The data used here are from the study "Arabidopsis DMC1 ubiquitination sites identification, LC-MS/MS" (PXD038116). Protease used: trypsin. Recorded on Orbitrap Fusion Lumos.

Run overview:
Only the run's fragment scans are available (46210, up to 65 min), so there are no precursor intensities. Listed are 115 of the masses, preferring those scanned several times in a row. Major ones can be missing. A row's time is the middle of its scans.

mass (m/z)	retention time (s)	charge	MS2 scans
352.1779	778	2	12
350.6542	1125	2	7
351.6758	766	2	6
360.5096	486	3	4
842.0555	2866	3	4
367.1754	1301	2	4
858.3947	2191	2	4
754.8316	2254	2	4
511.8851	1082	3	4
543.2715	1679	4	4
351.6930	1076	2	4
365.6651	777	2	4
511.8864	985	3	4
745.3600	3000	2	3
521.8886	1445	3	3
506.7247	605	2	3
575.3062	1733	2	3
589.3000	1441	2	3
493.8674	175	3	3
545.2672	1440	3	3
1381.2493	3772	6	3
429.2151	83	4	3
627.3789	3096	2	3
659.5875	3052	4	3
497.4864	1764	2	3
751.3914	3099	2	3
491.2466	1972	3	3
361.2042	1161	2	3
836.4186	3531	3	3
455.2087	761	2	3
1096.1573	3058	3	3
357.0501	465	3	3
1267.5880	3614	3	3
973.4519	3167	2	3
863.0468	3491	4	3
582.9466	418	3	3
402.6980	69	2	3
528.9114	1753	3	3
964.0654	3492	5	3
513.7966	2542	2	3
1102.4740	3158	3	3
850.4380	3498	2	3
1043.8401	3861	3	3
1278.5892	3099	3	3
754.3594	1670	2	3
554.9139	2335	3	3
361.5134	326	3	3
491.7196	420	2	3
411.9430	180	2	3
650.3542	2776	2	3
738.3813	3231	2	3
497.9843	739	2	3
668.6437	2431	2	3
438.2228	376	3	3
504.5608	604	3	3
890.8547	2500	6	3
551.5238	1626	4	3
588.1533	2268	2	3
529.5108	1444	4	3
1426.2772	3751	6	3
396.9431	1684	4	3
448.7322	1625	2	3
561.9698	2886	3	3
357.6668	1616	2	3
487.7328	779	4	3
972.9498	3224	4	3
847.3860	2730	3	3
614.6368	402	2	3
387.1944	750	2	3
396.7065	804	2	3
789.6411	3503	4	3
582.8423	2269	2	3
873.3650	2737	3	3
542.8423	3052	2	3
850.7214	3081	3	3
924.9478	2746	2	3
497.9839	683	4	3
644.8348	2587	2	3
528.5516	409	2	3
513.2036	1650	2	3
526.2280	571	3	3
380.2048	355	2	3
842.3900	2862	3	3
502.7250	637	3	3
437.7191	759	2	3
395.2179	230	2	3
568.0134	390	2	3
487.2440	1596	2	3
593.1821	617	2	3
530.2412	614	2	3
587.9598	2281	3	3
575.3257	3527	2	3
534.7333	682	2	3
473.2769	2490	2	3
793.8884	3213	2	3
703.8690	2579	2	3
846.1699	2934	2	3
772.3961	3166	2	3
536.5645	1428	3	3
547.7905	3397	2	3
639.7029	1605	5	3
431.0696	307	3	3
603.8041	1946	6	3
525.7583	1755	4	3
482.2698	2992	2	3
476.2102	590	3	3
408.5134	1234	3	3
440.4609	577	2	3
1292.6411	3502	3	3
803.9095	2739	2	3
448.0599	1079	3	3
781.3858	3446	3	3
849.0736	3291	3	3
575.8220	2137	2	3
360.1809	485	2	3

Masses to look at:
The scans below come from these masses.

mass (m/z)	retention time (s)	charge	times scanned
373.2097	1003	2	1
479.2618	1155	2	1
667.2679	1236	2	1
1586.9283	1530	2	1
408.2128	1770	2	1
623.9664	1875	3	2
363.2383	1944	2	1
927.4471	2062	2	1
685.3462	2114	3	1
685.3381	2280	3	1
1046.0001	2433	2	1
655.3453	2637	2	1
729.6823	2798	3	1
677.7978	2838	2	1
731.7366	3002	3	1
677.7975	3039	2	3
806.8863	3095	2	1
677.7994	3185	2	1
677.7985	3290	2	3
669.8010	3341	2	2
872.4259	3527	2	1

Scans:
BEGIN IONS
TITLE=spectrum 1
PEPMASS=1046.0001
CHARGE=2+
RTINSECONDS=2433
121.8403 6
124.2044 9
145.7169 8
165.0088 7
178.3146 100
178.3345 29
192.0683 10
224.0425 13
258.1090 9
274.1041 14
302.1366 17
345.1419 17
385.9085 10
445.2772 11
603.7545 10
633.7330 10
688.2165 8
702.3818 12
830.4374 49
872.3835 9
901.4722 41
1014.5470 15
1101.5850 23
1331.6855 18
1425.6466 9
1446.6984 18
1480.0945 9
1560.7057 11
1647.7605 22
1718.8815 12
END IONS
Labelled peaks: {"445.2772": "y5", "702.3818": "y7", "830.4374": "y9", "901.4722": "y10", "1014.5470": "y11", "1101.5850": "y12", "1331.6855": "y14", "1446.6984": "y15", "1647.7605": "y17", "302.1366": "b3", "258.1090": "int EQ", "274.1041": "int SDA", "345.1419": "int SDAA"}
Ranking:
#1 VSDAASNDTESLAGAEQAAGVK (confidence 0.90)

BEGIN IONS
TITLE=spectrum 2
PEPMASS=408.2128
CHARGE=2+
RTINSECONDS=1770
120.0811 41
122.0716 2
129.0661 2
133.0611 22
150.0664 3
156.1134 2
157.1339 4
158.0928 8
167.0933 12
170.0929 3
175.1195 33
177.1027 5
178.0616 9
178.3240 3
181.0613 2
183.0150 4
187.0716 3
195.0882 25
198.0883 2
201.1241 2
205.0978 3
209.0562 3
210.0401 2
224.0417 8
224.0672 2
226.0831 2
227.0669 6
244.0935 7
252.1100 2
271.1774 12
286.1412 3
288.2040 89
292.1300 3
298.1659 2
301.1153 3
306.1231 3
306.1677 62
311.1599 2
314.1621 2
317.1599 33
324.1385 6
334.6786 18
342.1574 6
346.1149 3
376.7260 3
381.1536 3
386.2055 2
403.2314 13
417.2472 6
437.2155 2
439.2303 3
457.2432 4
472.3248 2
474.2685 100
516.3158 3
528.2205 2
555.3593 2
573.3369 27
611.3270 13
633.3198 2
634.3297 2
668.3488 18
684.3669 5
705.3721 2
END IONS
Labelled peaks: {"175.1195": "y1", "288.2040": "y2", "417.2472": "y3", "474.2685": "y4", "611.3270": "y5", "306.1677": "y5^2", "668.3488": "y6", "334.6786": "y6^2", "205.0978": "b2", "342.1574": "b3", "528.2205": "b5", "158.0928": "y1-NH3", "271.1774": "y2-NH3", "457.2432": "y4-NH3", "177.1027": "a2", "314.1621": "a3", "167.0933": "int GH-CO", "187.0716": "int GE", "195.0882": "int GH", "252.1100": "int GHG", "381.1536": "int GHGE", "437.2155": "int HGEL", "120.0811": "F immonium"}
Ranking:
#1 FGHGELR (confidence 0.99)

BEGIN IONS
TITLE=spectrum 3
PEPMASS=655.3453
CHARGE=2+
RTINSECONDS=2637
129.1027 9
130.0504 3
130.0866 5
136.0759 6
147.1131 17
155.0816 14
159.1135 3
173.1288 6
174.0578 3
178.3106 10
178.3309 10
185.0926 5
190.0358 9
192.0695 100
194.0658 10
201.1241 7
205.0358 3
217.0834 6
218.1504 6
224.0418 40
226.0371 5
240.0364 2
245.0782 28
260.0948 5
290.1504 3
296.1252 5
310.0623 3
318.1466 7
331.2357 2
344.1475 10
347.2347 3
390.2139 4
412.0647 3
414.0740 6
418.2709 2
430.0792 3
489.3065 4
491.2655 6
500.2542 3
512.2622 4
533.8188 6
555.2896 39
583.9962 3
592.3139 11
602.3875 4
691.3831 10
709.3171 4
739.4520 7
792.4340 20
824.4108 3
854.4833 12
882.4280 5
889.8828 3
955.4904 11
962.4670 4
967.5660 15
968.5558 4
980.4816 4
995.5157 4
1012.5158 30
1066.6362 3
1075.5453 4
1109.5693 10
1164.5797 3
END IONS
Labelled peaks: {"147.1131": "y1", "390.2139": "y3", "491.2655": "y4", "592.3139": "y5", "691.3831": "y6", "792.4340": "y7", "955.4904": "y8", "1012.5158": "y9", "1109.5693": "y10", "555.2896": "y10^2", "201.1241": "b2", "129.1027": "y1-H2O", "130.0866": "y1-NH3", "500.2542": "b5-H2O", "173.1288": "a2", "318.1466": "int PGY", "136.0759": "Y immonium"}
Ranking:
#1 LSPGYTVTTGWK (confidence 0.99)
Looks chimeric with: DEVIDHLGTIAK (2+), giving y2 218.1504, b2 245.0782, y3 331.2357, b3 344.1475, y5 489.3065, y6 602.3875, b6 709.3171, y7 739.4520, y8 854.4833, y9 967.5660, y10 1066.6362

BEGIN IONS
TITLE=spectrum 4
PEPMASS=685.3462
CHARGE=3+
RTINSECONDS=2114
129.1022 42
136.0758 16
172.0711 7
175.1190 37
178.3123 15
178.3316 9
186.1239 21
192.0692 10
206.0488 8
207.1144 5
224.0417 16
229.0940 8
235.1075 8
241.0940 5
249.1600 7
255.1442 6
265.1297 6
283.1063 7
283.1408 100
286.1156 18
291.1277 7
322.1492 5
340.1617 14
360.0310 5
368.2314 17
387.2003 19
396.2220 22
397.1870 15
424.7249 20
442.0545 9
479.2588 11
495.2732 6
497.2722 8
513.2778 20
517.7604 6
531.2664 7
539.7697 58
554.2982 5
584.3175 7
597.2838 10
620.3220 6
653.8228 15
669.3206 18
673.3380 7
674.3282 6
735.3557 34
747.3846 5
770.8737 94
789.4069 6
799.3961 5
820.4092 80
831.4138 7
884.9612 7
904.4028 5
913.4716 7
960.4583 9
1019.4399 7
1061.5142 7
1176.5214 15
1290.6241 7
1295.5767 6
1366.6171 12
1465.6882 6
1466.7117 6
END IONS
Labelled peaks: {"175.1190": "y1", "387.2003": "y3", "424.7249": "y7^2", "539.7697": "y9^2", "597.2838": "y10^2", "653.8228": "y11^2", "735.3557": "y12^2", "770.8737": "y13^2", "820.4092": "y14^2", "229.0940": "b3", "286.1156": "b4", "513.2778": "b6", "584.3175": "b7", "747.3846": "b8", "673.3380": "y5-NH3", "831.4138": "y7-NH3", "960.4583": "y8-NH3", "1061.5142": "y9-NH3", "1176.5214": "y10-NH3", "397.1870": "b5-NH3", "495.2732": "b6-H2O", "172.0711": "int GN", "186.1239": "int GK", "207.1144": "int AY-CO", "235.1075": "int AY", "136.0758": "Y immonium"}
Ranking:
#1 GGNGKVAYIDTEGTFRPDR picked at isotope +1 (confidence 0.99)

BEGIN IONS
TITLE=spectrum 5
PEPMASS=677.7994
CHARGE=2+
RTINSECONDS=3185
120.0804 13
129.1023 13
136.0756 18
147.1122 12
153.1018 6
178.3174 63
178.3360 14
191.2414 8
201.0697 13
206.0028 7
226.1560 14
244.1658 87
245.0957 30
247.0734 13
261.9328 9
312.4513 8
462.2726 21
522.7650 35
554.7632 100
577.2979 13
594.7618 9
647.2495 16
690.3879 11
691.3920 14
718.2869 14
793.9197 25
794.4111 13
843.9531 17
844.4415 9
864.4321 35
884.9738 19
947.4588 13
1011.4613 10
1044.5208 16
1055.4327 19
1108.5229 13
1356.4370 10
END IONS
Labelled peaks: {"147.1122": "y1", "244.1658": "y2", "462.2726": "y4", "577.2979": "y5", "690.3879": "y6", "864.4321": "y7", "1011.4613": "y8", "1108.5229": "y9", "554.7632": "y9^2", "247.0734": "b2", "129.1023": "y1-H2O", "226.1560": "y2-H2O", "1044.5208": "y9-CH4SO", "522.7650": "y9-CH4SO^2", "245.0957": "int PM[Oxidation]", "647.2495": "int PM[Oxidation]C[Propionamide]LD", "718.2869": "int PM[Oxidation]C[Propionamide]LDA", "120.0804": "F immonium"}
Ranking:
#1 MDPM[Oxidation]C[Propionamide]LDAFPK (confidence 0.99)

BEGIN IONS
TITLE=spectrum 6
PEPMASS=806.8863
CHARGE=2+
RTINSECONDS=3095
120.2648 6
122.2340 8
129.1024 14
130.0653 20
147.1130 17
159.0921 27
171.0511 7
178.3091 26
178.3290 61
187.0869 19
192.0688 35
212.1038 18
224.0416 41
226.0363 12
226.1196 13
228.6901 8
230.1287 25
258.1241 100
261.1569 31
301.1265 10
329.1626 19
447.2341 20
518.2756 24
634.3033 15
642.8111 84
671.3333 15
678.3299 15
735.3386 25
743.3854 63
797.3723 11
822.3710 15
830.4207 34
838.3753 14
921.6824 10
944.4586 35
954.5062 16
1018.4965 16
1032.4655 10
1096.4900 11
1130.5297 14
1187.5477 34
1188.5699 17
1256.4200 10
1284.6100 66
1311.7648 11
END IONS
Labelled peaks: {"147.1130": "y1", "261.1569": "y2", "447.2341": "y3", "518.2756": "y4", "743.3854": "y6", "830.4207": "y7", "944.4586": "y8", "1130.5297": "y9", "1187.5477": "y10", "1284.6100": "y11", "642.8111": "y11^2", "678.3299": "y12^2", "258.1241": "b2", "329.1626": "b3", "129.1024": "y1-H2O", "634.3033": "y11-NH3^2", "230.1287": "a2", "226.1196": "int PQ", "159.0921": "W immonium"}
Ranking:
#1 AWAPGWNSPQAWNK (confidence 0.99)

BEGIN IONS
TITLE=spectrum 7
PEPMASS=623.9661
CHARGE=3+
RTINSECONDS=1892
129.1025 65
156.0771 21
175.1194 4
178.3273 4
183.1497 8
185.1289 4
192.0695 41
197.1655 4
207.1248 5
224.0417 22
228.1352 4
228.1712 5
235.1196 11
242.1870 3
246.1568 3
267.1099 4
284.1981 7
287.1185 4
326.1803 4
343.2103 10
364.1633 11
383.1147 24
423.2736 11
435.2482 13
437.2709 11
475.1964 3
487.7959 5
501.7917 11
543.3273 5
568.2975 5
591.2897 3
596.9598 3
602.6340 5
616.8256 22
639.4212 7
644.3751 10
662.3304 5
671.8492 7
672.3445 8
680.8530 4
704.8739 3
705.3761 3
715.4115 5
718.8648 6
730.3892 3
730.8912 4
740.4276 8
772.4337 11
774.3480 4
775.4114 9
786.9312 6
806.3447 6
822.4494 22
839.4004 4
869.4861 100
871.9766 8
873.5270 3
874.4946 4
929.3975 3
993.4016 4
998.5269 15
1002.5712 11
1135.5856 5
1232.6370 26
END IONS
Labelled peaks: {"156.0771": "y1", "287.1185": "y2", "993.4016": "y8", "242.1870": "b2", "740.4276": "b7", "662.3304": "b12^2", "718.8648": "b13^2", "929.3975": "y8-CH4SO", "806.3447": "y14-NH3^2", "602.6340": "precursor-CH4SO^3"}
Ranking:
#1 KLQEAGIHTC[Propionamide]NGLM[Oxidation]MH (confidence 0.85)

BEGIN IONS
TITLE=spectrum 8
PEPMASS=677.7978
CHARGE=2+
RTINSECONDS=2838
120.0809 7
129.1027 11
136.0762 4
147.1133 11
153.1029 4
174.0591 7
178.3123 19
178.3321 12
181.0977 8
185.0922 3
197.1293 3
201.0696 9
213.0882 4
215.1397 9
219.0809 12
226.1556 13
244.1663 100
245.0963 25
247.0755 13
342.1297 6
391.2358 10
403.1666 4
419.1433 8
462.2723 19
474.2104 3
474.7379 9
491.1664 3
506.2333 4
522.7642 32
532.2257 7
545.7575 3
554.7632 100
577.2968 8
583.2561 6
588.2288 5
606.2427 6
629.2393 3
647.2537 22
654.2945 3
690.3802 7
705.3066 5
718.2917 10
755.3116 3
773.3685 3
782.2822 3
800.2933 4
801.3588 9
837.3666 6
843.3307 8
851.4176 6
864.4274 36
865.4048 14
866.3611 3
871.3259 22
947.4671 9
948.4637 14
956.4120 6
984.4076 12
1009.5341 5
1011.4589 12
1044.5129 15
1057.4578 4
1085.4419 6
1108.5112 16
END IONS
Same precursor as scan 5, but 6 min earlier. The peaks in common include that scan's y2, y4, y5, y6, y7, y8, y9 and y9^2.
Labelled peaks: {"147.1133": "y1", "244.1663": "y2", "391.2358": "y3", "462.2723": "y4", "577.2968": "y5", "690.3802": "y6", "864.4274": "y7", "1011.4589": "y8", "506.2333": "y8^2", "1108.5112": "y9", "554.7632": "y9^2", "247.0755": "b2", "491.1664": "b4", "129.1027": "y1-H2O", "226.1556": "y2-H2O", "947.4671": "y8-CH4SO", "522.7642": "y9-CH4SO^2", "545.7575": "y9-H2O^2", "219.0809": "a2", "185.0922": "int DP-CO", "213.0882": "int DP", "245.0963": "int PM[Oxidation]", "403.1666": "int C[Propionamide]LD", "419.1433": "int PM[Oxidation]C[Propionamide]", "532.2257": "int PM[Oxidation]C[Propionamide]L", "647.2537": "int PM[Oxidation]C[Propionamide]LD", "718.2917": "int PM[Oxidation]C[Propionamide]LDA", "120.0809": "F immonium"}
Ranking:
#1 MDPM[Oxidation]C[Propionamide]LDAFPK (confidence 0.99)

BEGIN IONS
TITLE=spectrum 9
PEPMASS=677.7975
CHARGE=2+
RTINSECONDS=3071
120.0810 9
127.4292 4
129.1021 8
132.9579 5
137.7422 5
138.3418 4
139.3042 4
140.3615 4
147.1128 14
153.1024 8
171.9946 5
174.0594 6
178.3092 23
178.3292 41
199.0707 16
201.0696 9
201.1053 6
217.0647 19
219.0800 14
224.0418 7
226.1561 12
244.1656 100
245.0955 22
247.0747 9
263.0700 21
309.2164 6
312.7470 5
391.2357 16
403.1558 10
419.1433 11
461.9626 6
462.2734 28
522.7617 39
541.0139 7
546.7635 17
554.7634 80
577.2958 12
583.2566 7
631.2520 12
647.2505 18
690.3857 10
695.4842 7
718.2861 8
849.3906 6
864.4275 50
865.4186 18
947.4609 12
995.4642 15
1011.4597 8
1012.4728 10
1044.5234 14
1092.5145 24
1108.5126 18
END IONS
Same precursor as scan 8, but 4 min later. A modification may sit on another residue here, which would move the fragments between the two sites. The peaks in common include that scan's y1, y2, y3, y4, y5, y6 and y7.
Labelled peaks: {"147.1128": "y1", "244.1656": "y2", "391.2357": "y3", "462.2734": "y4", "577.2958": "y5", "690.3857": "y6", "864.4275": "y7", "995.4642": "y8", "1092.5145": "y9", "546.7635": "y9^2", "263.0700": "b2", "129.1021": "y1-H2O", "226.1561": "y2-H2O", "199.0707": "b2-CH4SO", "120.0810": "F immonium"}
Ranking:
#1 M[Oxidation]DPMC[Propionamide]LDAFPK (confidence 0.50)
#2 MDPM[Oxidation]C[Propionamide]LDAFPK (confidence 0.45)
The site of the modification is ambiguous.

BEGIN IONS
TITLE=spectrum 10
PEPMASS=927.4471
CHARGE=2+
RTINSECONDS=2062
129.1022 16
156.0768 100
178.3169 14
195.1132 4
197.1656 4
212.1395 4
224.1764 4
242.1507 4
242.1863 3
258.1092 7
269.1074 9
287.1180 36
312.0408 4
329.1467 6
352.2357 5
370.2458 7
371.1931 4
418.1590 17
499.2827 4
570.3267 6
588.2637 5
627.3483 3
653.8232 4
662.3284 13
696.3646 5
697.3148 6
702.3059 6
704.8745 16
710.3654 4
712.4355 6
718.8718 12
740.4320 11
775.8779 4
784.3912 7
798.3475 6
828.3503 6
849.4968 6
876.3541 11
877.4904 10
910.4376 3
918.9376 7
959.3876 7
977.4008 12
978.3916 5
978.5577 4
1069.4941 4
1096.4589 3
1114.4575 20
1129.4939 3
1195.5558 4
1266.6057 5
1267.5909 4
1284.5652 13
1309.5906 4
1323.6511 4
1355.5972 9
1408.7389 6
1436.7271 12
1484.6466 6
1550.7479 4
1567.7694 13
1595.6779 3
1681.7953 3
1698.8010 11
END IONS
Compared with scan 7, the neutral mass is about 16.00 Da lighter. The peaks in common include scan 7's b2, b7, b12^2, b13^2, y1 and y2. Moved by the same mass: that scan's y8 to 977.4008.
Labelled peaks: {"156.0768": "y1", "287.1180": "y2", "418.1590": "y3", "588.2637": "y5", "702.3059": "y6", "876.3541": "y7", "977.4008": "y8", "1114.4575": "y9", "1284.5652": "y11", "1355.5972": "y12", "1484.6466": "y13", "242.1863": "b2", "370.2458": "b3", "499.2827": "b4", "570.3267": "b5", "627.3483": "b6", "740.4320": "b7", "877.4904": "b8", "1323.6511": "b12", "662.3284": "b12^2", "1436.7271": "b13", "718.8718": "b13^2", "1567.7694": "b14", "784.3912": "b14^2", "1698.8010": "b15", "269.1074": "y2-H2O", "959.3876": "y8-H2O", "1096.4589": "y9-H2O", "1595.6779": "y14-NH3", "798.3475": "y14-NH3^2", "224.1764": "b2-H2O", "352.2357": "b3-H2O", "1550.7479": "b14-NH3", "775.8779": "b14-NH3^2", "1681.7953": "b15-NH3", "712.4355": "a7", "849.4968": "a8", "1408.7389": "a13", "918.9376": "precursor-NH3^2", "242.1507": "int LQ", "258.1092": "int QE", "329.1467": "int QEA", "371.1931": "int LQE"}
Ranking:
#1 KLQEAGIHTC[Propionamide]NGLMMH (confidence 0.99)

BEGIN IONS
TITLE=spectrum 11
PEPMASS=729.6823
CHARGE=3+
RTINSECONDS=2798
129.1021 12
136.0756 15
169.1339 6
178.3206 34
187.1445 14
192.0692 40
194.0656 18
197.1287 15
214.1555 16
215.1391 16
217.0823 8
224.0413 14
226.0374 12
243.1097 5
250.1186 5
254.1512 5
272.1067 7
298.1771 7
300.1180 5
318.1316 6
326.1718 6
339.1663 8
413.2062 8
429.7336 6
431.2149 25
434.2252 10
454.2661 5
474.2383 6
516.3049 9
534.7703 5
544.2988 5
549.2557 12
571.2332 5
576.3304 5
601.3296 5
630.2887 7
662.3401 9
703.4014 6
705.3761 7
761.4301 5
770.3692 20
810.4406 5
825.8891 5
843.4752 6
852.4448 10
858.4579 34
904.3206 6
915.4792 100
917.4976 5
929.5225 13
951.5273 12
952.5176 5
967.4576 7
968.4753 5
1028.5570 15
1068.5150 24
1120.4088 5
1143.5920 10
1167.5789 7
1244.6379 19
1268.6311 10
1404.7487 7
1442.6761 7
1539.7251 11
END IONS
Labelled peaks: {"576.3304": "y4", "705.3761": "y5", "852.4448": "y6", "967.4576": "y7", "1068.5150": "y8", "534.7703": "y8^2", "1167.5789": "y9", "1268.6311": "y10", "1442.6761": "y11", "1539.7251": "y12", "770.3692": "y12^2", "825.8891": "y13-H2O^2", "339.1663": "b4-NH3", "630.2887": "b6-H2O", "214.1555": "a2", "136.0756": "Y immonium"}
Ranking:
#1 QIGGYEPC[Propionamide]TVTDFEVC[Propionamide]KR (confidence 0.99)

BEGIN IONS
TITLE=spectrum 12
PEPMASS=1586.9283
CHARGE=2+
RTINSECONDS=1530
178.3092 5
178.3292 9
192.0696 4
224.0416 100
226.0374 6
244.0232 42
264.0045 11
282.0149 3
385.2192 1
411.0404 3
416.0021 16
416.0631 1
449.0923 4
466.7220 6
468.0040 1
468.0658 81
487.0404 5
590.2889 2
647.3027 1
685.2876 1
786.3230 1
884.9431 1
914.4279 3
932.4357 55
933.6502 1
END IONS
Labelled peaks: no assignments
Ranking: none found

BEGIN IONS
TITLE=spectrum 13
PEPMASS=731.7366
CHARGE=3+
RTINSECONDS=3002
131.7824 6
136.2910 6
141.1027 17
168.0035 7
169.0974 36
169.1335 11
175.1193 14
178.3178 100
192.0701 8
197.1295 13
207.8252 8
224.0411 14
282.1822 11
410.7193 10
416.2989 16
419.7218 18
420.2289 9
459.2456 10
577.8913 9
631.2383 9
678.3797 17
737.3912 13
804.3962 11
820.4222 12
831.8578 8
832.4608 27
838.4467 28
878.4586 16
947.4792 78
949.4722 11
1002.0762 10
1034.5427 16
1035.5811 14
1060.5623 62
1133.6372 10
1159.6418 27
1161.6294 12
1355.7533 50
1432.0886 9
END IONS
Labelled peaks: {"175.1193": "y1", "416.2989": "y3", "832.4608": "y7", "947.4792": "y8", "1060.5623": "y9", "1159.6418": "y10", "1355.7533": "y12", "678.3797": "y12^2", "878.4586": "y17^2", "169.0974": "b2", "282.1822": "b3", "737.3912": "b9", "838.4467": "b10", "1133.6372": "b13", "820.4222": "b10-H2O", "141.1027": "a2", "169.1335": "int PV-CO", "197.1295": "int PV"}
Ranking:
#1 PAIGVGAGNTPVVIDETADIKR (confidence 0.99)

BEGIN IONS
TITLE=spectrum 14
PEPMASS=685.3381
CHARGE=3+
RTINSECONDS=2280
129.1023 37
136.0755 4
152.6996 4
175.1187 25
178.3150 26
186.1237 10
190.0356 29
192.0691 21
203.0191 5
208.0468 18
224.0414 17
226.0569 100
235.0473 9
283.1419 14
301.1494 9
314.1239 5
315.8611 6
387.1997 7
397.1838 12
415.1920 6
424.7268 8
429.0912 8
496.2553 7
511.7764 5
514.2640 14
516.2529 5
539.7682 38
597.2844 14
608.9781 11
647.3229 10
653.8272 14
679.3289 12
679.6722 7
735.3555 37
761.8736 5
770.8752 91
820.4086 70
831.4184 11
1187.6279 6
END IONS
Labelled peaks: {"175.1187": "y1", "387.1997": "y3", "424.7268": "y7^2", "539.7682": "y9^2", "597.2844": "y10^2", "653.8272": "y11^2", "735.3555": "y12^2", "770.8752": "y13^2", "820.4086": "y14^2", "608.9781": "y16^3", "647.3229": "y17^3", "415.1920": "b5", "514.2640": "b6", "831.4184": "y7-NH3", "761.8736": "y13-H2O^2", "397.1838": "b5-H2O", "496.2553": "b6-H2O", "679.3289": "precursor-H2O^3", "186.1237": "int GK", "301.1494": "int N[Deamidated]GK", "136.0755": "Y immonium"}
Ranking:
#1 GGN[Deamidated]GKVAYIDTEGTFRPDR (confidence 0.90)

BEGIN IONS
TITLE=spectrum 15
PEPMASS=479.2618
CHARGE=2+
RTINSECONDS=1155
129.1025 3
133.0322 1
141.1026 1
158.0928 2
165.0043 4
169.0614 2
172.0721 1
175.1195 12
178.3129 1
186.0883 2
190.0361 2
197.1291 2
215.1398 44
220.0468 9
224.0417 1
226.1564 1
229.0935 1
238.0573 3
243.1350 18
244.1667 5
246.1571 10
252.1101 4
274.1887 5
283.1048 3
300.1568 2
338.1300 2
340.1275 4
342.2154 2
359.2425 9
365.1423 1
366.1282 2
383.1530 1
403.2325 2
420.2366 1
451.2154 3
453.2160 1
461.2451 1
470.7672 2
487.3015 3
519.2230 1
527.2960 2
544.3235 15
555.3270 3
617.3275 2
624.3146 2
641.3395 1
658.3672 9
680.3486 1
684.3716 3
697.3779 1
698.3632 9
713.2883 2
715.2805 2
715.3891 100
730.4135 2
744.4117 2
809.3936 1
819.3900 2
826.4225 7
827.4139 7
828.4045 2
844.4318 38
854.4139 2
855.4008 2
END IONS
Labelled peaks: {"175.1195": "y1", "246.1571": "y2", "359.2425": "y3", "487.3015": "y4", "544.3235": "y5", "658.3672": "y6", "715.3891": "y7", "844.4318": "y8", "243.1350": "b2", "300.1568": "b3", "158.0928": "y1-NH3", "342.2154": "y3-NH3", "527.2960": "y5-NH3", "641.3395": "y6-NH3", "698.3632": "y7-NH3", "826.4225": "y8-H2O", "453.2160": "b5-H2O", "215.1398": "a2", "172.0721": "int GN", "186.0883": "int GQ", "229.0935": "int GNG"}
Ranking:
#1 LEGNGQLAR (confidence 0.99)

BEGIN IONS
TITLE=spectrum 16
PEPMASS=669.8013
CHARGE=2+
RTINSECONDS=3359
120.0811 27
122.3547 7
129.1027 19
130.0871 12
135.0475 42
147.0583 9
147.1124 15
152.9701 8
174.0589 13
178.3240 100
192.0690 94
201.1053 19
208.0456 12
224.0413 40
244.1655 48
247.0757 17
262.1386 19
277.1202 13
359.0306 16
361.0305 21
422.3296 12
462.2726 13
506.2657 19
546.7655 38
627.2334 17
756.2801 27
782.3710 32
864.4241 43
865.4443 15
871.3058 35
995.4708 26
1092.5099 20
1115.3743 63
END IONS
Relative to scan 8, the neutral mass is about 15.99 Da lighter. The peaks in common include scan 8's b2, y1, y2, y4 and y7. Shifted by that mass, divided by the ion's charge: scan 8's y8 to 995.4708, y9 to 1092.5099, y9^2 to 546.7655.
Labelled peaks: {"147.1124": "y1", "244.1655": "y2", "462.2726": "y4", "864.4241": "y7", "995.4708": "y8", "1092.5099": "y9", "546.7655": "y9^2", "247.0757": "b2", "129.1027": "y1-H2O", "130.0871": "y1-NH3", "120.0811": "F immonium"}
Ranking:
#1 MDPMC[Propionamide]LDAFPK (confidence 0.99)

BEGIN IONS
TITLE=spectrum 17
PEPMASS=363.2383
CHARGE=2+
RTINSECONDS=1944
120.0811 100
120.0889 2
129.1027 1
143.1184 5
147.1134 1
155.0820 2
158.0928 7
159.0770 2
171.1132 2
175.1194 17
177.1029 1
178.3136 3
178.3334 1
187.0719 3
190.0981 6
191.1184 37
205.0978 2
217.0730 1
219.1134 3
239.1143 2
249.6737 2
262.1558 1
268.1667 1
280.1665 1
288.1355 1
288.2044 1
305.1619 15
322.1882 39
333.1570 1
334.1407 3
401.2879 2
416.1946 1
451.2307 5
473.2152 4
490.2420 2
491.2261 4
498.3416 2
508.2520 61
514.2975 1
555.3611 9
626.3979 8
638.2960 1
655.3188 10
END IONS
Labelled peaks: {"175.1194": "y1", "288.2044": "y2", "401.2879": "y3", "498.3416": "y4", "249.6737": "y4^2", "555.3611": "y5", "626.3979": "y6", "171.1132": "b2", "158.0928": "y1-NH3", "143.1184": "a2"}
Ranking:
#1 VAGPLLR (confidence 0.90)

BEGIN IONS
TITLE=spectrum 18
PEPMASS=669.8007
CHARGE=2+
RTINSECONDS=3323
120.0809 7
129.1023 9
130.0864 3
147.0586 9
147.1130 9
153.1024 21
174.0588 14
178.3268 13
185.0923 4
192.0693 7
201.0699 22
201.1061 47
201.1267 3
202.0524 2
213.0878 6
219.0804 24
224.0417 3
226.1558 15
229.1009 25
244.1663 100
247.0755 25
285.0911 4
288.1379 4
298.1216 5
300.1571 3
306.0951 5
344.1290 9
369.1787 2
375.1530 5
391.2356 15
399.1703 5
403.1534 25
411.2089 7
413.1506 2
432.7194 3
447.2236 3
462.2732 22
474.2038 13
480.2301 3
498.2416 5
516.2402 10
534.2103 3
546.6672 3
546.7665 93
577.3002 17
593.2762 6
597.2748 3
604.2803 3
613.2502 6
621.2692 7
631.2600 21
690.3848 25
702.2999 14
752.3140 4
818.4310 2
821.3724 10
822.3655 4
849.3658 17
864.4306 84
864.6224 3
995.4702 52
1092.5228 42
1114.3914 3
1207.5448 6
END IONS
The same precursor as scan 16. Recurring here: scan 16's b2, y1, y2, y4, y7, y8, y9 and y9^2.
Labelled peaks: {"147.1130": "y1", "244.1663": "y2", "391.2356": "y3", "462.2732": "y4", "577.3002": "y5", "690.3848": "y6", "864.4306": "y7", "432.7194": "y7^2", "995.4702": "y8", "498.2416": "y8^2", "1092.5228": "y9", "546.7665": "y9^2", "1207.5448": "y10", "604.2803": "y10^2", "247.0755": "b2", "344.1290": "b3", "129.1023": "y1-H2O", "130.0864": "y1-NH3", "226.1558": "y2-H2O", "219.0804": "a2", "185.0923": "int DP-CO", "201.1061": "int PM-CO", "213.0878": "int DP", "229.1009": "int PM", "288.1379": "int C[Propionamide]L", "300.1571": "int LDA", "306.0951": "int MC[Propionamide]", "447.2236": "int LDAF", "474.2038": "int C[Propionamide]LDA", "534.2103": "int MC[Propionamide]LD", "631.2600": "int PMC[Propionamide]LD", "702.2999": "int PMC[Propionamide]LDA", "120.0809": "F immonium"}
Ranking:
#1 MDPMC[Propionamide]LDAFPK (confidence 0.99)

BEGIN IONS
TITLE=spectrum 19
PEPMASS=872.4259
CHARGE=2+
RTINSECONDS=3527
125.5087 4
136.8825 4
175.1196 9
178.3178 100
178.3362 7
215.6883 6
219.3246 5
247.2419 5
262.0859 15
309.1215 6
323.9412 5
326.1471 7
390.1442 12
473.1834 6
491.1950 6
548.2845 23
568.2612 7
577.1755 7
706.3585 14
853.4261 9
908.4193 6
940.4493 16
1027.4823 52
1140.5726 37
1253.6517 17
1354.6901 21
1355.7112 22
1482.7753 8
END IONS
Labelled peaks: {"175.1196": "y1", "548.2845": "y4", "706.3585": "y6", "853.4261": "y7", "940.4493": "y8", "1027.4823": "y9", "1140.5726": "y10", "1253.6517": "y11", "1354.6901": "y12", "1482.7753": "y13", "262.0859": "b2", "390.1442": "b3", "491.1950": "b4", "326.1471": "b3-CH4SO", "473.1834": "b4-H2O"}
Ranking:
#1 M[Oxidation]NQTLLSSFGTPFER (confidence 0.99)

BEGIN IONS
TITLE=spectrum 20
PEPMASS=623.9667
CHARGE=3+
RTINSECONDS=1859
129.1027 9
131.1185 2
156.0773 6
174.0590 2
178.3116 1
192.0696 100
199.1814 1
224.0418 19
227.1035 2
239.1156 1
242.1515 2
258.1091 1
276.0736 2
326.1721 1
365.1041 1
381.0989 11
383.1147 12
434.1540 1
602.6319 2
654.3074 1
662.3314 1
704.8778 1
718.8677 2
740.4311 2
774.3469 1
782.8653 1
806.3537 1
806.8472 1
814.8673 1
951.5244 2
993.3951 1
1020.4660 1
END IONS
Labelled peaks: {"156.0773": "y1", "434.1540": "y3", "993.3951": "y8", "814.8673": "y14^2", "740.4311": "b7", "662.3314": "b12^2", "718.8677": "b13^2", "654.3074": "y6-CH4SO", "806.3537": "y14-NH3^2", "602.6319": "precursor-CH4SO^3"}
Ranking:
#1 KLQEAGIHTC[Propionamide]NGLM[Oxidation]MH (confidence 0.45)
#2 KLQEAGIHTC[Propionamide]NGLMM[Oxidation]H (confidence 0.45)
The site of the modification is ambiguous.

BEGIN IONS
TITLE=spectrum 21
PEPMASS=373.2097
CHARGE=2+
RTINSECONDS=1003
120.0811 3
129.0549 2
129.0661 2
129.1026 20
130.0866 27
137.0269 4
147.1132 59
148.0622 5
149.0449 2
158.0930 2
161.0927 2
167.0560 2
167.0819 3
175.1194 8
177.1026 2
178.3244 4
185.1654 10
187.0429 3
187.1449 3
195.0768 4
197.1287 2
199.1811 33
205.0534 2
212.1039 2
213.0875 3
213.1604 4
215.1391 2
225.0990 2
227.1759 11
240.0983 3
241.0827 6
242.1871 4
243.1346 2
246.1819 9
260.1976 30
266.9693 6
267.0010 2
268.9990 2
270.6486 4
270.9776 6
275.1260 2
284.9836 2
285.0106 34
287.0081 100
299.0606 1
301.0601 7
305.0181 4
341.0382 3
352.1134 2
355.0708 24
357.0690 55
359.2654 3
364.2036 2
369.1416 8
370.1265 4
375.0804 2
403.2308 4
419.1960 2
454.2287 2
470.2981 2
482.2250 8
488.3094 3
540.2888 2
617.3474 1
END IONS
Labelled peaks: {"147.1132": "y1", "260.1976": "y2", "359.2654": "y3", "488.3094": "y4", "617.3474": "y5", "129.0661": "b2", "129.1026": "y1-H2O", "130.0866": "y1-NH3", "242.1871": "y2-H2O", "470.2981": "y4-H2O", "240.0983": "b3-H2O", "369.1416": "b4-H2O", "364.2036": "precursor-H2O^2"}
Ranking:
#1 GAEEVLK (confidence 0.99)

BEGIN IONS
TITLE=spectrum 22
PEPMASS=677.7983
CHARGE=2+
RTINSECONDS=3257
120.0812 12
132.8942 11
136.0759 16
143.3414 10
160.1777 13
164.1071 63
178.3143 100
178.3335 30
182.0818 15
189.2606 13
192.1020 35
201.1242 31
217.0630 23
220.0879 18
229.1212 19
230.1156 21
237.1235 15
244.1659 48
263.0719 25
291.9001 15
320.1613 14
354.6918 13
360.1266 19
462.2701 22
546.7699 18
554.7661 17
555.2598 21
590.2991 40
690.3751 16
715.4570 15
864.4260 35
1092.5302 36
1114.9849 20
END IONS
Same precursor as scan 8, but 7 min later. A modification may sit on another residue here, which would move the fragments between the two sites. Recurring here: that scan's y2, y4, y6 and y7.
Labelled peaks: {"244.1659": "y2", "462.2701": "y4", "690.3751": "y6", "864.4260": "y7", "1092.5302": "y9", "546.7699": "y9^2", "263.0719": "b2", "360.1266": "b3", "120.0812": "F immonium"}
Ranking:
#1 M[Oxidation]DPMC[Propionamide]LDAFPK (confidence 0.99)

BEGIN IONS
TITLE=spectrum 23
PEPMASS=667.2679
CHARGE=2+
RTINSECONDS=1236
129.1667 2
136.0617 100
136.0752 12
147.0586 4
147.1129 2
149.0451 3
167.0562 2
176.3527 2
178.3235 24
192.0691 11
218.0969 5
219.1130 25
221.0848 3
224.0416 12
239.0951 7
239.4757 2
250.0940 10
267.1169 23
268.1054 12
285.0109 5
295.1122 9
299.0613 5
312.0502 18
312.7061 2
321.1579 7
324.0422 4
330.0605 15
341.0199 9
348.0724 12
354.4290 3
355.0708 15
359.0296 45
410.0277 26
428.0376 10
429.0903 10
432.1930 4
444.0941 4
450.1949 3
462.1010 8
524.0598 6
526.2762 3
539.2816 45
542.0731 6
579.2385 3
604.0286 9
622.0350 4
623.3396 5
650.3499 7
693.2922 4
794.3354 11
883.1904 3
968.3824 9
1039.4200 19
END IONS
Labelled peaks: {"147.1129": "y1", "321.1579": "y2", "450.1949": "y3", "579.2385": "y4", "693.2922": "y5", "794.3354": "y6", "968.3824": "y7", "1039.4200": "y8", "295.1122": "b2", "432.1930": "y3-H2O", "267.1169": "a2", "136.0752": "Y immonium"}
Ranking:
#1 YMAC[Propionamide]TNEEC[Propionamide]K (confidence 0.99)

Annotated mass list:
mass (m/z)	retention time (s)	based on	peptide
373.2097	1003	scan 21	GAEEVLK
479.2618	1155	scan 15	LEGNGQLAR
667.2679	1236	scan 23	YMAC[Propionamide]TNEEC[Propionamide]K
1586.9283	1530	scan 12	not assigned
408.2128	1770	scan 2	FGHGELR
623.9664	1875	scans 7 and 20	KLQEAGIHTC[Propionamide]NGLM[Oxidation]MH
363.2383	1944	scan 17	VAGPLLR
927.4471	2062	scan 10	KLQEAGIHTC[Propionamide]NGLMMH
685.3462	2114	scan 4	GGNGKVAYIDTEGTFRPDR picked at isotope +1
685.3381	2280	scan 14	GGN[Deamidated]GKVAYIDTEGTFRPDR
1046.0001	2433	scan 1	VSDAASNDTESLAGAEQAAGVK
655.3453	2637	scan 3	LSPGYTVTTGWK
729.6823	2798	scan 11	QIGGYEPC[Propionamide]TVTDFEVC[Propionamide]KR
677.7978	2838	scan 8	MDPM[Oxidation]C[Propionamide]LDAFPK
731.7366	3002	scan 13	PAIGVGAGNTPVVIDETADIKR
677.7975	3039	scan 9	M[Oxidation]DPMC[Propionamide]LDAFPK (site uncertain)
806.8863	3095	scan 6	AWAPGWNSPQAWNK
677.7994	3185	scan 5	MDPM[Oxidation]C[Propionamide]LDAFPK
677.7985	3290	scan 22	M[Oxidation]DPMC[Propionamide]LDAFPK
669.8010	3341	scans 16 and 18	MDPMC[Propionamide]LDAFPK
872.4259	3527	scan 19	M[Oxidation]NQTLLSSFGTPFER